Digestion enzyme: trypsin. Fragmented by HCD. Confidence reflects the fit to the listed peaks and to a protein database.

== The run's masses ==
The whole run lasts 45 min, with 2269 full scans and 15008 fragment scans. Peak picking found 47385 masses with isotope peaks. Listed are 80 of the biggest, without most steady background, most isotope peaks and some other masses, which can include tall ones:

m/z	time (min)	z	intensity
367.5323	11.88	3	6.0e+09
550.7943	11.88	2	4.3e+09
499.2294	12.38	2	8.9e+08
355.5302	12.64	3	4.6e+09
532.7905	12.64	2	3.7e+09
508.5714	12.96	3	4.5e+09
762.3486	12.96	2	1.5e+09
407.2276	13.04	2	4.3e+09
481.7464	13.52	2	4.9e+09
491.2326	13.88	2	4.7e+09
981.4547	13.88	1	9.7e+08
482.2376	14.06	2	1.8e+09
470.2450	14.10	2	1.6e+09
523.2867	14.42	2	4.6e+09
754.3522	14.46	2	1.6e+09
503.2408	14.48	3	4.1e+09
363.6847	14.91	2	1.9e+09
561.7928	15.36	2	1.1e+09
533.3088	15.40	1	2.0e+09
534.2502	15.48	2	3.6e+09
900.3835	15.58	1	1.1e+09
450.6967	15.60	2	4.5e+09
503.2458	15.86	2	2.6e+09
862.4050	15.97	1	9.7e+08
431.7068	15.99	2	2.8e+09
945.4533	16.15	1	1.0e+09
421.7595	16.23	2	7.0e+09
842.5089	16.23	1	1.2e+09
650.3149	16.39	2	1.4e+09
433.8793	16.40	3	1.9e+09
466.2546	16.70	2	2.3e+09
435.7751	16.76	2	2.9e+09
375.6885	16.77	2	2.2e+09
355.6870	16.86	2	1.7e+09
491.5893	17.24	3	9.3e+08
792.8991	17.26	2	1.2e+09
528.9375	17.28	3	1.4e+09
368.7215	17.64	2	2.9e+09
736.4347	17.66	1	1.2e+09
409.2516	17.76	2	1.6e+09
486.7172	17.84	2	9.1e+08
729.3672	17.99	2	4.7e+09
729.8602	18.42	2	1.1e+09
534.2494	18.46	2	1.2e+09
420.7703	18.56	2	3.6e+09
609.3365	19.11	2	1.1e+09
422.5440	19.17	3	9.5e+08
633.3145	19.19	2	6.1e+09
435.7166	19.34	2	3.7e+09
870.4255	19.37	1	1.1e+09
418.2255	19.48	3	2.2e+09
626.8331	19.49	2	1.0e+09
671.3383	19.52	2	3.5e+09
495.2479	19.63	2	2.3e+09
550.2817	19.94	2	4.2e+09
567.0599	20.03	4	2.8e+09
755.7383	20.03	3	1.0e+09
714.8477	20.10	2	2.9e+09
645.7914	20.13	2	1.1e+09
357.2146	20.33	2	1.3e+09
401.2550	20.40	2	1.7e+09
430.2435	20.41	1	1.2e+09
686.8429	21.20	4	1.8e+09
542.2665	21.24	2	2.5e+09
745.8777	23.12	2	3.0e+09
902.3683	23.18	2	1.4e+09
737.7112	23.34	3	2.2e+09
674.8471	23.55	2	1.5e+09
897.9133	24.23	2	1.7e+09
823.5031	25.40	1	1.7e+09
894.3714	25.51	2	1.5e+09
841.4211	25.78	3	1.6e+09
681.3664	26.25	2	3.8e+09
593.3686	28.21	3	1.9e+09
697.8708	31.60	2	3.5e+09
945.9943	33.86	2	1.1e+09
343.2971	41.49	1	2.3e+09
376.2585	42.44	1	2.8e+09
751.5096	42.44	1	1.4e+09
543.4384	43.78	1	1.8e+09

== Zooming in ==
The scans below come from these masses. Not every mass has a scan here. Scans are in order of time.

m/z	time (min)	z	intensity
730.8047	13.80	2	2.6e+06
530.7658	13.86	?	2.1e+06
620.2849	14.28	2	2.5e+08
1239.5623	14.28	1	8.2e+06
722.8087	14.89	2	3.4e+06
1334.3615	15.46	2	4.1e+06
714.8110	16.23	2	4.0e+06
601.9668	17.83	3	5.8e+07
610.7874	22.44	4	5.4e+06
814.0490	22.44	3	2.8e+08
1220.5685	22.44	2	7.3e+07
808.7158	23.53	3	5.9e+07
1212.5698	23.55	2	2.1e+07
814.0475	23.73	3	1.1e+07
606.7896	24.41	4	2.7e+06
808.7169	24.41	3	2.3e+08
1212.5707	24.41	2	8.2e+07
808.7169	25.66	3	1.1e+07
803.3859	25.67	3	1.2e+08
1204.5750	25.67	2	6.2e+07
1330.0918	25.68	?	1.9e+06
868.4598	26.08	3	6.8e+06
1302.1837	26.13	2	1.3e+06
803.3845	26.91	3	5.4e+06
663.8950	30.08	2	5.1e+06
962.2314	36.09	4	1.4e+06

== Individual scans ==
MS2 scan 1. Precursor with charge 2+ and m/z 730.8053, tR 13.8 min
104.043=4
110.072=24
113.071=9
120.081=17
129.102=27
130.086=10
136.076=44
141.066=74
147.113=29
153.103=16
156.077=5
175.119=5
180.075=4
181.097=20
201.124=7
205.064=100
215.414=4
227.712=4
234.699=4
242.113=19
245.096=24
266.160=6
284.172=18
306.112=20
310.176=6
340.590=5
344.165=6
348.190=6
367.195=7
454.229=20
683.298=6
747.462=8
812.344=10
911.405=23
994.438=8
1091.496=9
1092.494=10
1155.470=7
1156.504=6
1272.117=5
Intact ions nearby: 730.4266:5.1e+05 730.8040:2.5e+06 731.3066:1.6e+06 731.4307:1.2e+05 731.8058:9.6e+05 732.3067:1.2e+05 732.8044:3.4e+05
Annotated peaks:
y1	147.113
y2	310.176
y3	367.195
y4	454.229
y6	683.298
y7	812.344
y8	911.405
b2	205.064
b3	306.112
y1-H2O	129.102
y1-NH3	130.086
y10-CH4SO	1091.496
b2-CH4SO	141.066
b3-CH4SO	242.113
int PM[Oxidation]	245.096
int PM[Oxidation]V	344.165
imm(Y)	136.076
y10-CH4SO isotope	1092.494
Putative peptide: M[Oxidation]GTPM[Oxidation]VENDSGYK, probability 99%

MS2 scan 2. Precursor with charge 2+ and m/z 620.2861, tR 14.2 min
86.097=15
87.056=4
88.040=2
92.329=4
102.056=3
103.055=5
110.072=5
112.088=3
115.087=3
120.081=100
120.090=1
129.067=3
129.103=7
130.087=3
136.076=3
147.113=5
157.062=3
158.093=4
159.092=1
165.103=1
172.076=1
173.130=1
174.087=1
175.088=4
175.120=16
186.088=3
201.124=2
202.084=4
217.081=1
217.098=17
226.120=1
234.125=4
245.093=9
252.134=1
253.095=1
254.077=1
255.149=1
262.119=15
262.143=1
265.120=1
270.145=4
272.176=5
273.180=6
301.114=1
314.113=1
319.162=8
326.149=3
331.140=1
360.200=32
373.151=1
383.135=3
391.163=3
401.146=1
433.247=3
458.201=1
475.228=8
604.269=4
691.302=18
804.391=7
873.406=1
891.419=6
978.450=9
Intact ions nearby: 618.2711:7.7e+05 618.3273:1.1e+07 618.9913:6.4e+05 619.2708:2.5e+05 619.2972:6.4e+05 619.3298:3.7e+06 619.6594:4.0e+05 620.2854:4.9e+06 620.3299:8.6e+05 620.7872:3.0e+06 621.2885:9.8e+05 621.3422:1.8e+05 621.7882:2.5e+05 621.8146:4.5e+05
Annotated peaks:
y1	175.120
y3	360.200
y4	475.228
y5	604.269
y6	691.302
y7	804.391
y8	891.419
y9	978.450
b2	262.119
y1-NH3	158.093
y4-NH3	458.201
y8-H2O	873.406
b2-NH3	245.093
b3-H2O	331.140
a2	234.125
int SL-CO	173.130
int NS-CO	174.087
int GQ	186.088
int SL	201.124
int NS	202.084
int SE	217.081
int DGQ	301.114
imm(L/I)	86.097
imm(N)	87.056
imm(D)	88.040
imm(E)	102.056
imm(R-NH3)	112.088
imm(F)	120.081
Putative peptide: FNSSLSEDGQR, probability 99%

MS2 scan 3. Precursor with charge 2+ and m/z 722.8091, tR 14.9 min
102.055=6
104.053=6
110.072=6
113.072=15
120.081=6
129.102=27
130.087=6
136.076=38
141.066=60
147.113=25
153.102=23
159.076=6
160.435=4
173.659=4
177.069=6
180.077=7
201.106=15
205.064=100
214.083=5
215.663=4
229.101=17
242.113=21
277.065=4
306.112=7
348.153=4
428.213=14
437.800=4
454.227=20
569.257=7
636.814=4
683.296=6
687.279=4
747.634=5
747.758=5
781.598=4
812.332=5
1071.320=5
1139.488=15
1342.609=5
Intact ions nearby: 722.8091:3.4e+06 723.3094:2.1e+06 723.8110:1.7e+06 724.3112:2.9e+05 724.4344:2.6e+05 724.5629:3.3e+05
Against scan 1, this peptide measures about 15.99 Da lighter. Shared peaks include that scan's b2, b3, y1, y4, y6 and y7.
Annotated peaks:
y1	147.113
y4	454.227
y5	569.257
y6	683.296
y7	812.332
y10	1139.488
b2	205.064
b3	306.112
y1-H2O	129.102
y1-NH3	130.087
b2-CH4SO	141.066
b3-CH4SO	242.113
a2	177.069
int GT	159.076
int PM-CO	201.106
int PM	229.101
imm(E)	102.055
imm(M)	104.053
imm(Y)	136.076
Putative peptide: M[Oxidation]GTPMVENDSGYK, probability 99%

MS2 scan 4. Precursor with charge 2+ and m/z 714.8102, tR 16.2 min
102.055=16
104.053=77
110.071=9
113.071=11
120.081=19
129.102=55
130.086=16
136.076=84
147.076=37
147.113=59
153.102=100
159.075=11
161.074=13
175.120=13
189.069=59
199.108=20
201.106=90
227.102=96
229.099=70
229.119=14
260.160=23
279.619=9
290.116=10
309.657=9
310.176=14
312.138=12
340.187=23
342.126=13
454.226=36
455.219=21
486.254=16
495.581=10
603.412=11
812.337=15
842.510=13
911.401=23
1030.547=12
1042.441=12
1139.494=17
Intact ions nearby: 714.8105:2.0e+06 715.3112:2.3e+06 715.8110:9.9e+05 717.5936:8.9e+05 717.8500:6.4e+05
Relative to scan 3, this peptide measures about 16.00 Da lighter. Shared peaks include scan 3's y1, y4, y7 and y10. Moved by the same mass: that scan's b2 to 189.069, b3 to 290.116.
Annotated peaks:
y1	147.113
y2	310.176
y4	454.226
y7	812.337
y8	911.401
y9	1042.441
y10	1139.494
b2	189.069
b3	290.116
y1-H2O	129.102
y1-NH3	130.086
a2	161.074
imm(E)	102.055
imm(M)	104.053
imm(Y)	136.076
Putative peptide: MGTPMVENDSGYK, probability 99%

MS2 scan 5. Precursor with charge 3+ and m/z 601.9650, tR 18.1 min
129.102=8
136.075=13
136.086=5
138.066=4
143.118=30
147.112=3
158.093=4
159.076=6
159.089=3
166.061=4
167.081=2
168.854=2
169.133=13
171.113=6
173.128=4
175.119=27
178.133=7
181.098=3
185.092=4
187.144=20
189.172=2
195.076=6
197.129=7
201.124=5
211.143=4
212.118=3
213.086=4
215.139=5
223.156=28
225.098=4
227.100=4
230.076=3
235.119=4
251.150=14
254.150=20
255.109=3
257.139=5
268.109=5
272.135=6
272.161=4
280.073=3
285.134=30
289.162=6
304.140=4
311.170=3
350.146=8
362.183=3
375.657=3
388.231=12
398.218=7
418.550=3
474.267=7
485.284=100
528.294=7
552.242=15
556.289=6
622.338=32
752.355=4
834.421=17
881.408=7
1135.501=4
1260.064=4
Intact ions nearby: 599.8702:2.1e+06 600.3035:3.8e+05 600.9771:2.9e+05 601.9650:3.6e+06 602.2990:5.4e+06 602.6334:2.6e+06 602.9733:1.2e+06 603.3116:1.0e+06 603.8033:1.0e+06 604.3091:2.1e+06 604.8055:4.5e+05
Annotated peaks:
y1	175.119
y2	289.162
y3	388.231
y4	485.284
y5	622.338
y7	834.421
b2	159.076
b3	272.161
b5	556.289
y1-NH3	158.093
y2-NH3	272.135
b3-H2O	254.150
a5	528.294
int PV-CO	169.133
int SI-CO	173.128
int DP-CO	185.092
int PV	197.129
int SI	201.124
int DP	213.086
int HI-CO	223.156
int HP	235.119
int HI	251.150
int FH-CO	257.139
int FH	285.134
int PVN	311.170
int PDH	350.146
int IFH	398.218
Putative peptide: ASIFHIEGDPDHPVNR, probability 99%

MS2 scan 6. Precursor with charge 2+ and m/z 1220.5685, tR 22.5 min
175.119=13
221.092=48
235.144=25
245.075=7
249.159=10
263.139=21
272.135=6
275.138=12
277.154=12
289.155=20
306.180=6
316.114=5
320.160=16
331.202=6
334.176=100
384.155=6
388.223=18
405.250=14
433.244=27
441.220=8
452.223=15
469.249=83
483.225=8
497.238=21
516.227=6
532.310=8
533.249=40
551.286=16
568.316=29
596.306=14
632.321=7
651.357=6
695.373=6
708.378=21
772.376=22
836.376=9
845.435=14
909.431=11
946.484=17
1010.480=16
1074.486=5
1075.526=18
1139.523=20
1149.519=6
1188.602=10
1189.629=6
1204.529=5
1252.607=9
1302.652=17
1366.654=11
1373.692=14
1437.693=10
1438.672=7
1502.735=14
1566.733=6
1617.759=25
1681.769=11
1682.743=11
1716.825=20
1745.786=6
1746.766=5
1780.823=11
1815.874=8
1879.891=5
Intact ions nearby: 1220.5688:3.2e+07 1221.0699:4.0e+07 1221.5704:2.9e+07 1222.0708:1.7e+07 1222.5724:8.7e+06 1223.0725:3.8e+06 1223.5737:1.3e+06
Annotated peaks:
y1	175.119
y4	533.249
y5	632.321
y7	836.376
y9	1074.486
b2	221.092
b3	334.176
b4	497.238
b5	596.306
b6	695.373
b9	1010.480
b12	1366.654
y2-NH3	272.135
y4-CH4SO	469.249
y4-NH3	516.227
y7-CH4SO	772.376
y8-CH4SO	909.431
y10-CH4SO	1139.523
y11-CH4SO	1252.607
y13-CH4SO	1437.693
y14-CH4SO	1566.733
y16-CH4SO	1780.823
y17-CH4SO	1879.891
a3	306.180
a5	568.316
int DEA	316.114
int GLYV	433.244
Putative peptide: YGLYVVDEANIETHGM[Oxidation]VPM[Oxidation]NR, probability 99%

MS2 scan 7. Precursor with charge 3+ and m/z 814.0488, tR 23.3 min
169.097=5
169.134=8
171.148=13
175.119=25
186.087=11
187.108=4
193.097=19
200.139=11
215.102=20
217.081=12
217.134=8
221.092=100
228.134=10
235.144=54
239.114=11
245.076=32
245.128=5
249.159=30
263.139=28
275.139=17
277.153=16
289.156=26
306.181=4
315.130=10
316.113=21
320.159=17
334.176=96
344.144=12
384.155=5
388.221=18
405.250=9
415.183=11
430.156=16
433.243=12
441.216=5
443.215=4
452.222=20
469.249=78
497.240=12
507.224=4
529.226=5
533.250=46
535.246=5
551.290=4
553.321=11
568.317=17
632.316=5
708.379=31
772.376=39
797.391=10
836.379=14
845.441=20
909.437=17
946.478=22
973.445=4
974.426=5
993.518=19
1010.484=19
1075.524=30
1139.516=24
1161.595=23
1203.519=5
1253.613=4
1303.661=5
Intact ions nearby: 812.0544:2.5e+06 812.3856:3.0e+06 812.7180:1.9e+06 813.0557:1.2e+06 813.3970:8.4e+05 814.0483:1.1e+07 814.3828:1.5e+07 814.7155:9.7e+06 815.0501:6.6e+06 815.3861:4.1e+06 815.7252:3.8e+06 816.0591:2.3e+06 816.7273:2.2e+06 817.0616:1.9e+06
Same neutral mass as scan 6, in a different charge state. Recurring here: that scan's b2, b3, b4, b9, y1, y4, y5 and y7.
Annotated peaks:
y1	175.119
y4	533.250
y5	632.316
y7	836.379
y8	973.445
y10	1203.519
b2	221.092
b3	334.176
b4	497.240
b9	1010.484
y4-CH4SO	469.249
y5-CH4SO	568.317
y7-CH4SO	772.376
y8-CH4SO	909.437
y9-NH3^2	529.226
a2	193.097
a3	306.181
int EAN	315.130
int DEA	316.113
int VDE	344.144
int VDEA	415.183
int DEAN	430.156
int GLYV	433.243
int VVDE	443.215
Putative peptide: YGLYVVDEANIETHGM[Oxidation]VPM[Oxidation]NR, probability 99%

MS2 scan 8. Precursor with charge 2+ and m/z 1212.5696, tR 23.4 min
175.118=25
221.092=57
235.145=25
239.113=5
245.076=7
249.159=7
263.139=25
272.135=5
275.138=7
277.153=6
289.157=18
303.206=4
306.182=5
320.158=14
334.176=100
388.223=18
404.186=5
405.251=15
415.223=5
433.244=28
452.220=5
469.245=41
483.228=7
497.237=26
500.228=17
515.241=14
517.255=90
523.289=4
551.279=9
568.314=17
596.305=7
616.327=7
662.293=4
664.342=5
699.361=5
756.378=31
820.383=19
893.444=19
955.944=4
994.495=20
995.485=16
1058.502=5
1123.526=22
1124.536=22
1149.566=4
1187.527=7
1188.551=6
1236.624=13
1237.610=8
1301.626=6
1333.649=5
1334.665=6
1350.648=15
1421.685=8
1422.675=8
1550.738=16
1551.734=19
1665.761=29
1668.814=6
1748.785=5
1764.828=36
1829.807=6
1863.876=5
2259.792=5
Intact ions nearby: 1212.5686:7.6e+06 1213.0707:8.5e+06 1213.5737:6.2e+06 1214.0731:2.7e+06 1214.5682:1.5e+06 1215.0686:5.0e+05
Relative to scan 6, this peptide measures about 16.00 Da lighter. The peaks in common include that scan's b2, b3, b4, b5 and y1. Shifted by that mass: that scan's y4 to 517.255, y5 to 616.327, y7 to 820.383, y9 to 1058.502.
Annotated peaks:
y1	175.118
y2	289.157
y4	517.255
y5	616.327
y7	820.383
y9	1058.502
y10	1187.527
b2	221.092
b3	334.176
b4	497.237
b5	596.305
b10	1124.536
b11	1237.610
y2-NH3	272.135
y4-NH3	500.228
y6-CH4SO	699.361
y7-CH4SO	756.378
y8-CH4SO	893.444
y9-CH4SO	994.495
y10-CH4SO	1123.526
y12-CH4SO	1350.648
y13-CH4SO	1421.685
y14-CH4SO	1550.738
y15-CH4SO	1665.761
y16-CH4SO	1764.828
y17-NH3^2	955.944
a3	306.182
a4	469.245
a5	568.314
int YV-CO	235.145
int TH	239.113
int DE	245.076
int LY-CO	249.159
int YV	263.139
int LY	277.153
int GLYV	433.244
y14-CH4SO isotope	1551.734
Putative peptide: YGLYVVDEANIETHGM[Oxidation]VPMNR, probability 99%

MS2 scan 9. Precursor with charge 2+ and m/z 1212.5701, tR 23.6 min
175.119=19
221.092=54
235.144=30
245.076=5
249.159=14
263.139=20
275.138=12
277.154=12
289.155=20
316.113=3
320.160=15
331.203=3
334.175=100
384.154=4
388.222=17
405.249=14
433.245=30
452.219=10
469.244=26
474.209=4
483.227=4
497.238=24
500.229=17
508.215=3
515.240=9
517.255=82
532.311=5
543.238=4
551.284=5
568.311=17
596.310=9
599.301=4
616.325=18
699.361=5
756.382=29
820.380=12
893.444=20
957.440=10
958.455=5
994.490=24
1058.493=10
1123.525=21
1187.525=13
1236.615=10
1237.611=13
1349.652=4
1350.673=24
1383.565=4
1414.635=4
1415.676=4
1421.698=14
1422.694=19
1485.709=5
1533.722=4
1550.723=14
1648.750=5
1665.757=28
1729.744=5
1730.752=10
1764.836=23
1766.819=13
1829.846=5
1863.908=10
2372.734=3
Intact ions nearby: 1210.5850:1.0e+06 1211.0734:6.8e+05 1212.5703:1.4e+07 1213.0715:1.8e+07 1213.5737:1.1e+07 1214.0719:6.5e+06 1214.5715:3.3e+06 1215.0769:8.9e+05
Same precursor as scan 8 and at about the same time. The peaks in common include scan 8's b5, b11, y1, y4, y5, y7, y9 and y10.
Annotated peaks:
y1	175.119
y4	517.255
y5	616.325
y7	820.380
y8	957.440
y9	1058.493
y10	1187.525
y13	1485.709
y15	1729.744
b2	221.092
b3	334.175
b4	497.238
b5	596.310
b11	1237.611
y4-NH3	500.229
y5-NH3	599.301
y6-CH4SO	699.361
y7-CH4SO	756.382
y8-CH4SO	893.444
y9-CH4SO	994.490
y10-CH4SO	1123.525
y11-CH4SO	1236.615
y13-CH4SO	1421.698
y15-CH4SO	1665.757
y16-CH4SO	1764.836
y17-CH4SO	1863.908
a4	469.244
a5	568.311
int YV-CO	235.144
int DE	245.076
int LY-CO	249.159
int YV	263.139
int LY	277.154
int DEA	316.113
int GLYV	433.245
y13-CH4SO isotope	1422.694
y15 isotope	1730.752
Putative peptide: YGLYVVDEANIETHGM[Oxidation]VPMNR, probability 99%

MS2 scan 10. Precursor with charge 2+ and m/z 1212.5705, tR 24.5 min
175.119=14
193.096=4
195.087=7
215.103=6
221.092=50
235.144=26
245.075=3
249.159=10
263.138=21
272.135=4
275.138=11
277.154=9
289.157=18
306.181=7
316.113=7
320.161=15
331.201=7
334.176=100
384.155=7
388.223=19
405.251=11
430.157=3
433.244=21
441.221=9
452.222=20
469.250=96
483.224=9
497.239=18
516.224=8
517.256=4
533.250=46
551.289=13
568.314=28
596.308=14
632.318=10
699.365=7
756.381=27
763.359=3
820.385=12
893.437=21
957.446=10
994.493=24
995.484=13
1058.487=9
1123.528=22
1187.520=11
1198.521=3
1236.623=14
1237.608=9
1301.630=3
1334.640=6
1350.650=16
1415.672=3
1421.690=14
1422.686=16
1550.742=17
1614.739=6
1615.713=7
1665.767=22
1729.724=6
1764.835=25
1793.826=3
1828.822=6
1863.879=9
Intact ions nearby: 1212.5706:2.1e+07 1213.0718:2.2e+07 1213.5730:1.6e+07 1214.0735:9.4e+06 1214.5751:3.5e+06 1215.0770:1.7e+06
Same precursor as scan 9. A modification may sit on another residue here, which would move the fragments between the two sites. Recurring here: that scan's b4, b5, b11, y1, y7, y8, y9 and y10.
Annotated peaks:
y1	175.119
y4	533.250
y5	632.318
y6	763.359
y7	820.385
y8	957.446
y9	1058.487
y10	1187.520
y14	1614.739
y16	1828.822
b2	221.092
b3	334.176
b4	497.239
b5	596.308
b11	1237.608
y2-NH3	272.135
y4-CH4SO	469.250
y4-NH3	516.224
y6-CH4SO	699.365
y7-CH4SO	756.381
y8-CH4SO	893.437
y9-CH4SO	994.493
y10-CH4SO	1123.528
y11-CH4SO	1236.623
y12-CH4SO	1350.650
y13-CH4SO	1421.690
y14-CH4SO	1550.742
y15-CH4SO	1665.767
y16-CH4SO	1764.835
a2	193.096
a3	306.181
a5	568.314
int DEA	316.113
int DEAN	430.157
int GLYV	433.244
y13-CH4SO isotope	1422.686
Putative peptide: YGLYVVDEANIETHGMVPM[Oxidation]NR, probability 99%

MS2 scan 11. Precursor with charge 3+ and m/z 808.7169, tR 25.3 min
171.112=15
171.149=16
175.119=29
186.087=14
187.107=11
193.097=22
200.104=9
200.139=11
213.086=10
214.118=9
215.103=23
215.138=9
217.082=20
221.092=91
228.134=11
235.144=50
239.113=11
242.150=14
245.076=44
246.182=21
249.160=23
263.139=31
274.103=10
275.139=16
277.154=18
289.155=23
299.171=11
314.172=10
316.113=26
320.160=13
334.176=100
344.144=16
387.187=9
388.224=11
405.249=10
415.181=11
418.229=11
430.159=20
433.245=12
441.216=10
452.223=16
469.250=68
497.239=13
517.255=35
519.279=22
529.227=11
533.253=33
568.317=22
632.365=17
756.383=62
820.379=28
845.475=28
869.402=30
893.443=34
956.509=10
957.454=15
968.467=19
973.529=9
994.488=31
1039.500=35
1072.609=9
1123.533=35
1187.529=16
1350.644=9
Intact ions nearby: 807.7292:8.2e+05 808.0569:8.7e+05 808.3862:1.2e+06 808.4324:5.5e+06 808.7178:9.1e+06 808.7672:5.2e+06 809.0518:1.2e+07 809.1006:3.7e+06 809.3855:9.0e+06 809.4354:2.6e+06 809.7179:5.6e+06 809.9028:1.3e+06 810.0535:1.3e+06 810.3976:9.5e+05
Same neutral mass as scan 10, in a different charge state. A modification may sit on another residue here, which would move the fragments between the two sites. The peaks in common include scan 10's b2, b3, b4, y1, y7 and y10.
Annotated peaks:
y1	175.119
y4	517.255
y7	820.379
y10	1187.529
b2	221.092
b3	334.176
b4	497.239
y7-CH4SO	756.383
y8-CH4SO	893.443
y9-CH4SO	994.488
y10-CH4SO	1123.533
a2	193.097
int ANI	299.171
int VVD	314.172
int DEA	316.113
int VDE	344.144
int VDEA	415.181
int DEAN	430.159
int GLYV	433.245
Putative peptide: YGLYVVDEANIETHGM[Oxidation]VPMNR, probability 85% or anything else, probability 15%

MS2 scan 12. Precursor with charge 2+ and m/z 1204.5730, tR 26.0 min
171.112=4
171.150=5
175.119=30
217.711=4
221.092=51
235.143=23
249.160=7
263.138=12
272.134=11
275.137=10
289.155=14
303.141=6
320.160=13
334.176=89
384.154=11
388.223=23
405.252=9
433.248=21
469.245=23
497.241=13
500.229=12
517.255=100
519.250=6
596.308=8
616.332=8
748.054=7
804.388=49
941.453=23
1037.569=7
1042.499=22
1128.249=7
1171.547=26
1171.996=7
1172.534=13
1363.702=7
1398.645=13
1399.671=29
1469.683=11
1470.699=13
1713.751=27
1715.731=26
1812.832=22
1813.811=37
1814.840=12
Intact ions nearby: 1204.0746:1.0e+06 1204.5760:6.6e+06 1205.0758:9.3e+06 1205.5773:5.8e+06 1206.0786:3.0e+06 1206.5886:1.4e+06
Compared with scan 8, the neutral mass is about 15.99 Da lighter. Shared peaks include scan 8's b2, b3, b4, b5, y1, y4 and y5. Moved by the same mass: that scan's y7 to 804.388, y9 to 1042.499, y10 to 1171.547.
Annotated peaks:
y1	175.119
y4	517.255
y5	616.332
y7	804.388
y8	941.453
y9	1042.499
y10	1171.547
y12	1398.645
y13	1469.683
y15	1713.751
y16	1812.832
b2	221.092
b3	334.176
b4	497.241
b5	596.308
y2-NH3	272.134
y4-NH3	500.229
a4	469.245
int GL	171.112
int YV-CO	235.143
int YV	263.138
Putative peptide: YGLYVVDEANIETHGMVPMNR, probability 99%

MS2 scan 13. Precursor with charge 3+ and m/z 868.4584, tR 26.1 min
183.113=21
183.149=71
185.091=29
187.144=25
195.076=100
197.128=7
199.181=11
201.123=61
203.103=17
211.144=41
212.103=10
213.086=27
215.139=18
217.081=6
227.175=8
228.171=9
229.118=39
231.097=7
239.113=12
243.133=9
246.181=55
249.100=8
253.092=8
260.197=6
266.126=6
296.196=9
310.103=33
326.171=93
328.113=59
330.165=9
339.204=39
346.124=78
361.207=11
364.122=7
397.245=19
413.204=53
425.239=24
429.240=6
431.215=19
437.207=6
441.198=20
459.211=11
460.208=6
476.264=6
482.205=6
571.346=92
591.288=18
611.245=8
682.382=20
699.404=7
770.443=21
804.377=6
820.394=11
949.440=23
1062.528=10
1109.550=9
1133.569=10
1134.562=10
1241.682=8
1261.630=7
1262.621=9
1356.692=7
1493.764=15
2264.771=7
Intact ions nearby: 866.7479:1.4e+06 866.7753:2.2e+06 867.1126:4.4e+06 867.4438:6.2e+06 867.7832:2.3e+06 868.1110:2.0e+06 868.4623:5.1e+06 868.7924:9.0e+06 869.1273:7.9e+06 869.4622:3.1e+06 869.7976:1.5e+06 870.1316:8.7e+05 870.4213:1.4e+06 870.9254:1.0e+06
Annotated peaks:
y2	246.181
y3	361.207
y5	571.346
y6	699.404
y7	770.443
y12	1241.682
y13	1356.692
y14	1493.764
b2	231.097
b3	346.124
b4	459.211
y2-H2O	228.171
y6-NH3	682.382
b2-H2O	213.086
b3-H2O	328.113
b4-H2O	441.198
a2	203.103
a4	431.215
int PLD	326.171
int TDI	330.165
int PIQ	339.204
int PLDV	425.239
int PIQH	476.264
int PIQHD	591.288
Putative peptide: ETDIVTLPIQHDSAAELAQPLDVK, probability 90%

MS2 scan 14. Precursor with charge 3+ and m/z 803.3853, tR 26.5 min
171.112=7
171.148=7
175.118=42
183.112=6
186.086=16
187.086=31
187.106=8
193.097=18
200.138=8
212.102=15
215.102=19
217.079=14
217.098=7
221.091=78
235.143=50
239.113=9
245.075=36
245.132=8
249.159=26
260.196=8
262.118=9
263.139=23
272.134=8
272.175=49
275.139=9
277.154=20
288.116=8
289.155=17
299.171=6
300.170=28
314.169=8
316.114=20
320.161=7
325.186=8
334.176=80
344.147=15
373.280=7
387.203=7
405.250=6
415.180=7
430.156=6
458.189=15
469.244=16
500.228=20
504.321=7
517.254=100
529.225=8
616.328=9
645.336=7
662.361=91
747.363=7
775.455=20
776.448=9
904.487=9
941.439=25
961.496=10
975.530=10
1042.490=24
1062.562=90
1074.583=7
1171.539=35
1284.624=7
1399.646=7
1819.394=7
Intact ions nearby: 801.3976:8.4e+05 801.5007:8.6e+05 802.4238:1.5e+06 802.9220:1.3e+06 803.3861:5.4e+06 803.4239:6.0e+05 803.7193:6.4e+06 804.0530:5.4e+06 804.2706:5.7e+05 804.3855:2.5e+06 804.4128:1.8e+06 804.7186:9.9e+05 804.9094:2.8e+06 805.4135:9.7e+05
Same neutral mass as scan 12, in a different charge state. Recurring here: scan 12's b2, b3, y1, y4, y5, y8, y9 and y10.
Annotated peaks:
y1	175.118
y4	517.254
y5	616.328
y6	747.363
y8	941.439
y9	1042.490
y10	1171.539
y11	1284.624
b2	221.091
b3	334.176
y2-NH3	272.134
y4-NH3	500.228
a2	193.097
int ANI	299.171
int VVD	314.169
int DEA	316.114
int VDE	344.147
int VDEA	415.180
int DEAN	430.156
Putative peptide: YGLYVVDEANIETHGMVPMNR, probability 99%

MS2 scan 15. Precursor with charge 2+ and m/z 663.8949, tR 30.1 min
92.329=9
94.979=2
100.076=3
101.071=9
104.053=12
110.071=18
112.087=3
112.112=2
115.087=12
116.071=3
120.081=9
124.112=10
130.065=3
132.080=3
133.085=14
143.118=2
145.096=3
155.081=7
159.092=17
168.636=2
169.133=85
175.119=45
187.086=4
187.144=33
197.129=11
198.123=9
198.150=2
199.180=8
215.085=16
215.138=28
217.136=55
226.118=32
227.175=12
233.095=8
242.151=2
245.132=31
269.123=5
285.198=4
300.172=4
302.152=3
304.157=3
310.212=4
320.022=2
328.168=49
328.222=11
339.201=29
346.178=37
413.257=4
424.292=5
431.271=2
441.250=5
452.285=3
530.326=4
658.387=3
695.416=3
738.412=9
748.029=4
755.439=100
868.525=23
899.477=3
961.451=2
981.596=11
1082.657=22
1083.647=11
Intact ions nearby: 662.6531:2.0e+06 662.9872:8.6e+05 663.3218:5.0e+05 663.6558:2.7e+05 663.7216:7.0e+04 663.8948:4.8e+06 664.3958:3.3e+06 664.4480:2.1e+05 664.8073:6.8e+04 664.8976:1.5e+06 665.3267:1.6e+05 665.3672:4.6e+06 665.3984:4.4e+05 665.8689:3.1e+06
Annotated peaks:
y1	175.119
y2	304.157
y4	530.326
y5	658.387
y6	755.439
y7	868.525
y8	981.596
y9	1082.657
b2	245.132
b3	346.178
y6-NH3	738.412
b3-H2O	328.168
b4-H2O	441.250
a2	217.136
int TL-CO	187.144
int TL-H2O	197.129
int PQ-CO	198.123
int LL-CO	199.180
int MT-H2O	215.085
int TL	215.138
int PQ	226.118
int LL	227.175
int MT	233.095
int QL	242.151
int TLL-H2O	310.212
int TLL	328.222
int LPQ	339.201
int LLPQ	452.285
imm(Q)	101.071
imm(M)	104.053
imm(R-NH3)	112.087
Putative peptide: LMTLLPQLLER, probability 99%

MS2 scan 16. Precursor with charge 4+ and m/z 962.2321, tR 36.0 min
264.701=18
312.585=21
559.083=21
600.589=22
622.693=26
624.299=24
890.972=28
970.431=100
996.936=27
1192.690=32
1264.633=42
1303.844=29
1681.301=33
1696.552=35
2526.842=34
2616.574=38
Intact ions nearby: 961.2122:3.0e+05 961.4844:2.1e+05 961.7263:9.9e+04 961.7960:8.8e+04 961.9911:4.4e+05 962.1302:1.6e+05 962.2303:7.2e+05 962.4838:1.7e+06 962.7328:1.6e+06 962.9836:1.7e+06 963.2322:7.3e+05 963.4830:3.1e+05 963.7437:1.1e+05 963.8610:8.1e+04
Annotated peaks:
y9	1192.690
b9-H2O	970.431
Putative peptide: [Acetyl]-ATPVSLM[Oxidation]DDQMVDM[Oxidation]AFITQLTGLTDKWFDKLIK, probability 20% or [Acetyl]-ATPVSLM[Oxidation]DDQM[Oxidation]VDMAFITQLTGLTDKWFDKLIK, probability 20% or [Acetyl]-ATPVSLMDDQM[Oxidation]VDM[Oxidation]AFITQLTGLTDKWFDKLIK, probability 15% or anything else, probability 45%
Same sequence; the site is what is uncertain.

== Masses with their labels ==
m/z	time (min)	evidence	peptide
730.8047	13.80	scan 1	M[Oxidation]GTPM[Oxidation]VENDSGYK
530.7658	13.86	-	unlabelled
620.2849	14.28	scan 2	FNSSLSEDGQR
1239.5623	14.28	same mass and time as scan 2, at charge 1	FNSSLSEDGQR
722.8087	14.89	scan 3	M[Oxidation]GTPMVENDSGYK
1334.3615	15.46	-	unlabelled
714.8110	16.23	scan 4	MGTPMVENDSGYK
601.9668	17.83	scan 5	ASIFHIEGDPDHPVNR
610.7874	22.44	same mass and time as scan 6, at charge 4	YGLYVVDEANIETHGM[Oxidation]VPM[Oxidation]NR
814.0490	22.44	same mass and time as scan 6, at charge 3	YGLYVVDEANIETHGM[Oxidation]VPM[Oxidation]NR
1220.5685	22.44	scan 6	YGLYVVDEANIETHGM[Oxidation]VPM[Oxidation]NR
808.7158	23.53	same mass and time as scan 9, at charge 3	YGLYVVDEANIETHGM[Oxidation]VPMNR
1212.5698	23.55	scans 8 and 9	YGLYVVDEANIETHGM[Oxidation]VPMNR
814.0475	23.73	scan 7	YGLYVVDEANIETHGM[Oxidation]VPM[Oxidation]NR
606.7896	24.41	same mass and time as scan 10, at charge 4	YGLYVVDEANIETHGMVPM[Oxidation]NR
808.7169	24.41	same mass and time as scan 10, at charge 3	YGLYVVDEANIETHGMVPM[Oxidation]NR
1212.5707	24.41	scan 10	YGLYVVDEANIETHGMVPM[Oxidation]NR
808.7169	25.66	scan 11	YGLYVVDEANIETHGM[Oxidation]VPMNR
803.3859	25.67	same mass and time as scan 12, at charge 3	YGLYVVDEANIETHGMVPMNR
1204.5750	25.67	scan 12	YGLYVVDEANIETHGMVPMNR
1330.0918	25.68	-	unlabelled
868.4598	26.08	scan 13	ETDIVTLPIQHDSAAELAQPLDVK
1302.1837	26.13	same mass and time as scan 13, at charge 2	ETDIVTLPIQHDSAAELAQPLDVK
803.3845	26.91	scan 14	YGLYVVDEANIETHGMVPMNR
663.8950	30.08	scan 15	LMTLLPQLLER
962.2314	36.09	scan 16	[Acetyl]-ATPVSLM[Oxidation]DDQMVDM[Oxidation]AFITQLTGLTDKWFDKLIK (only a guess)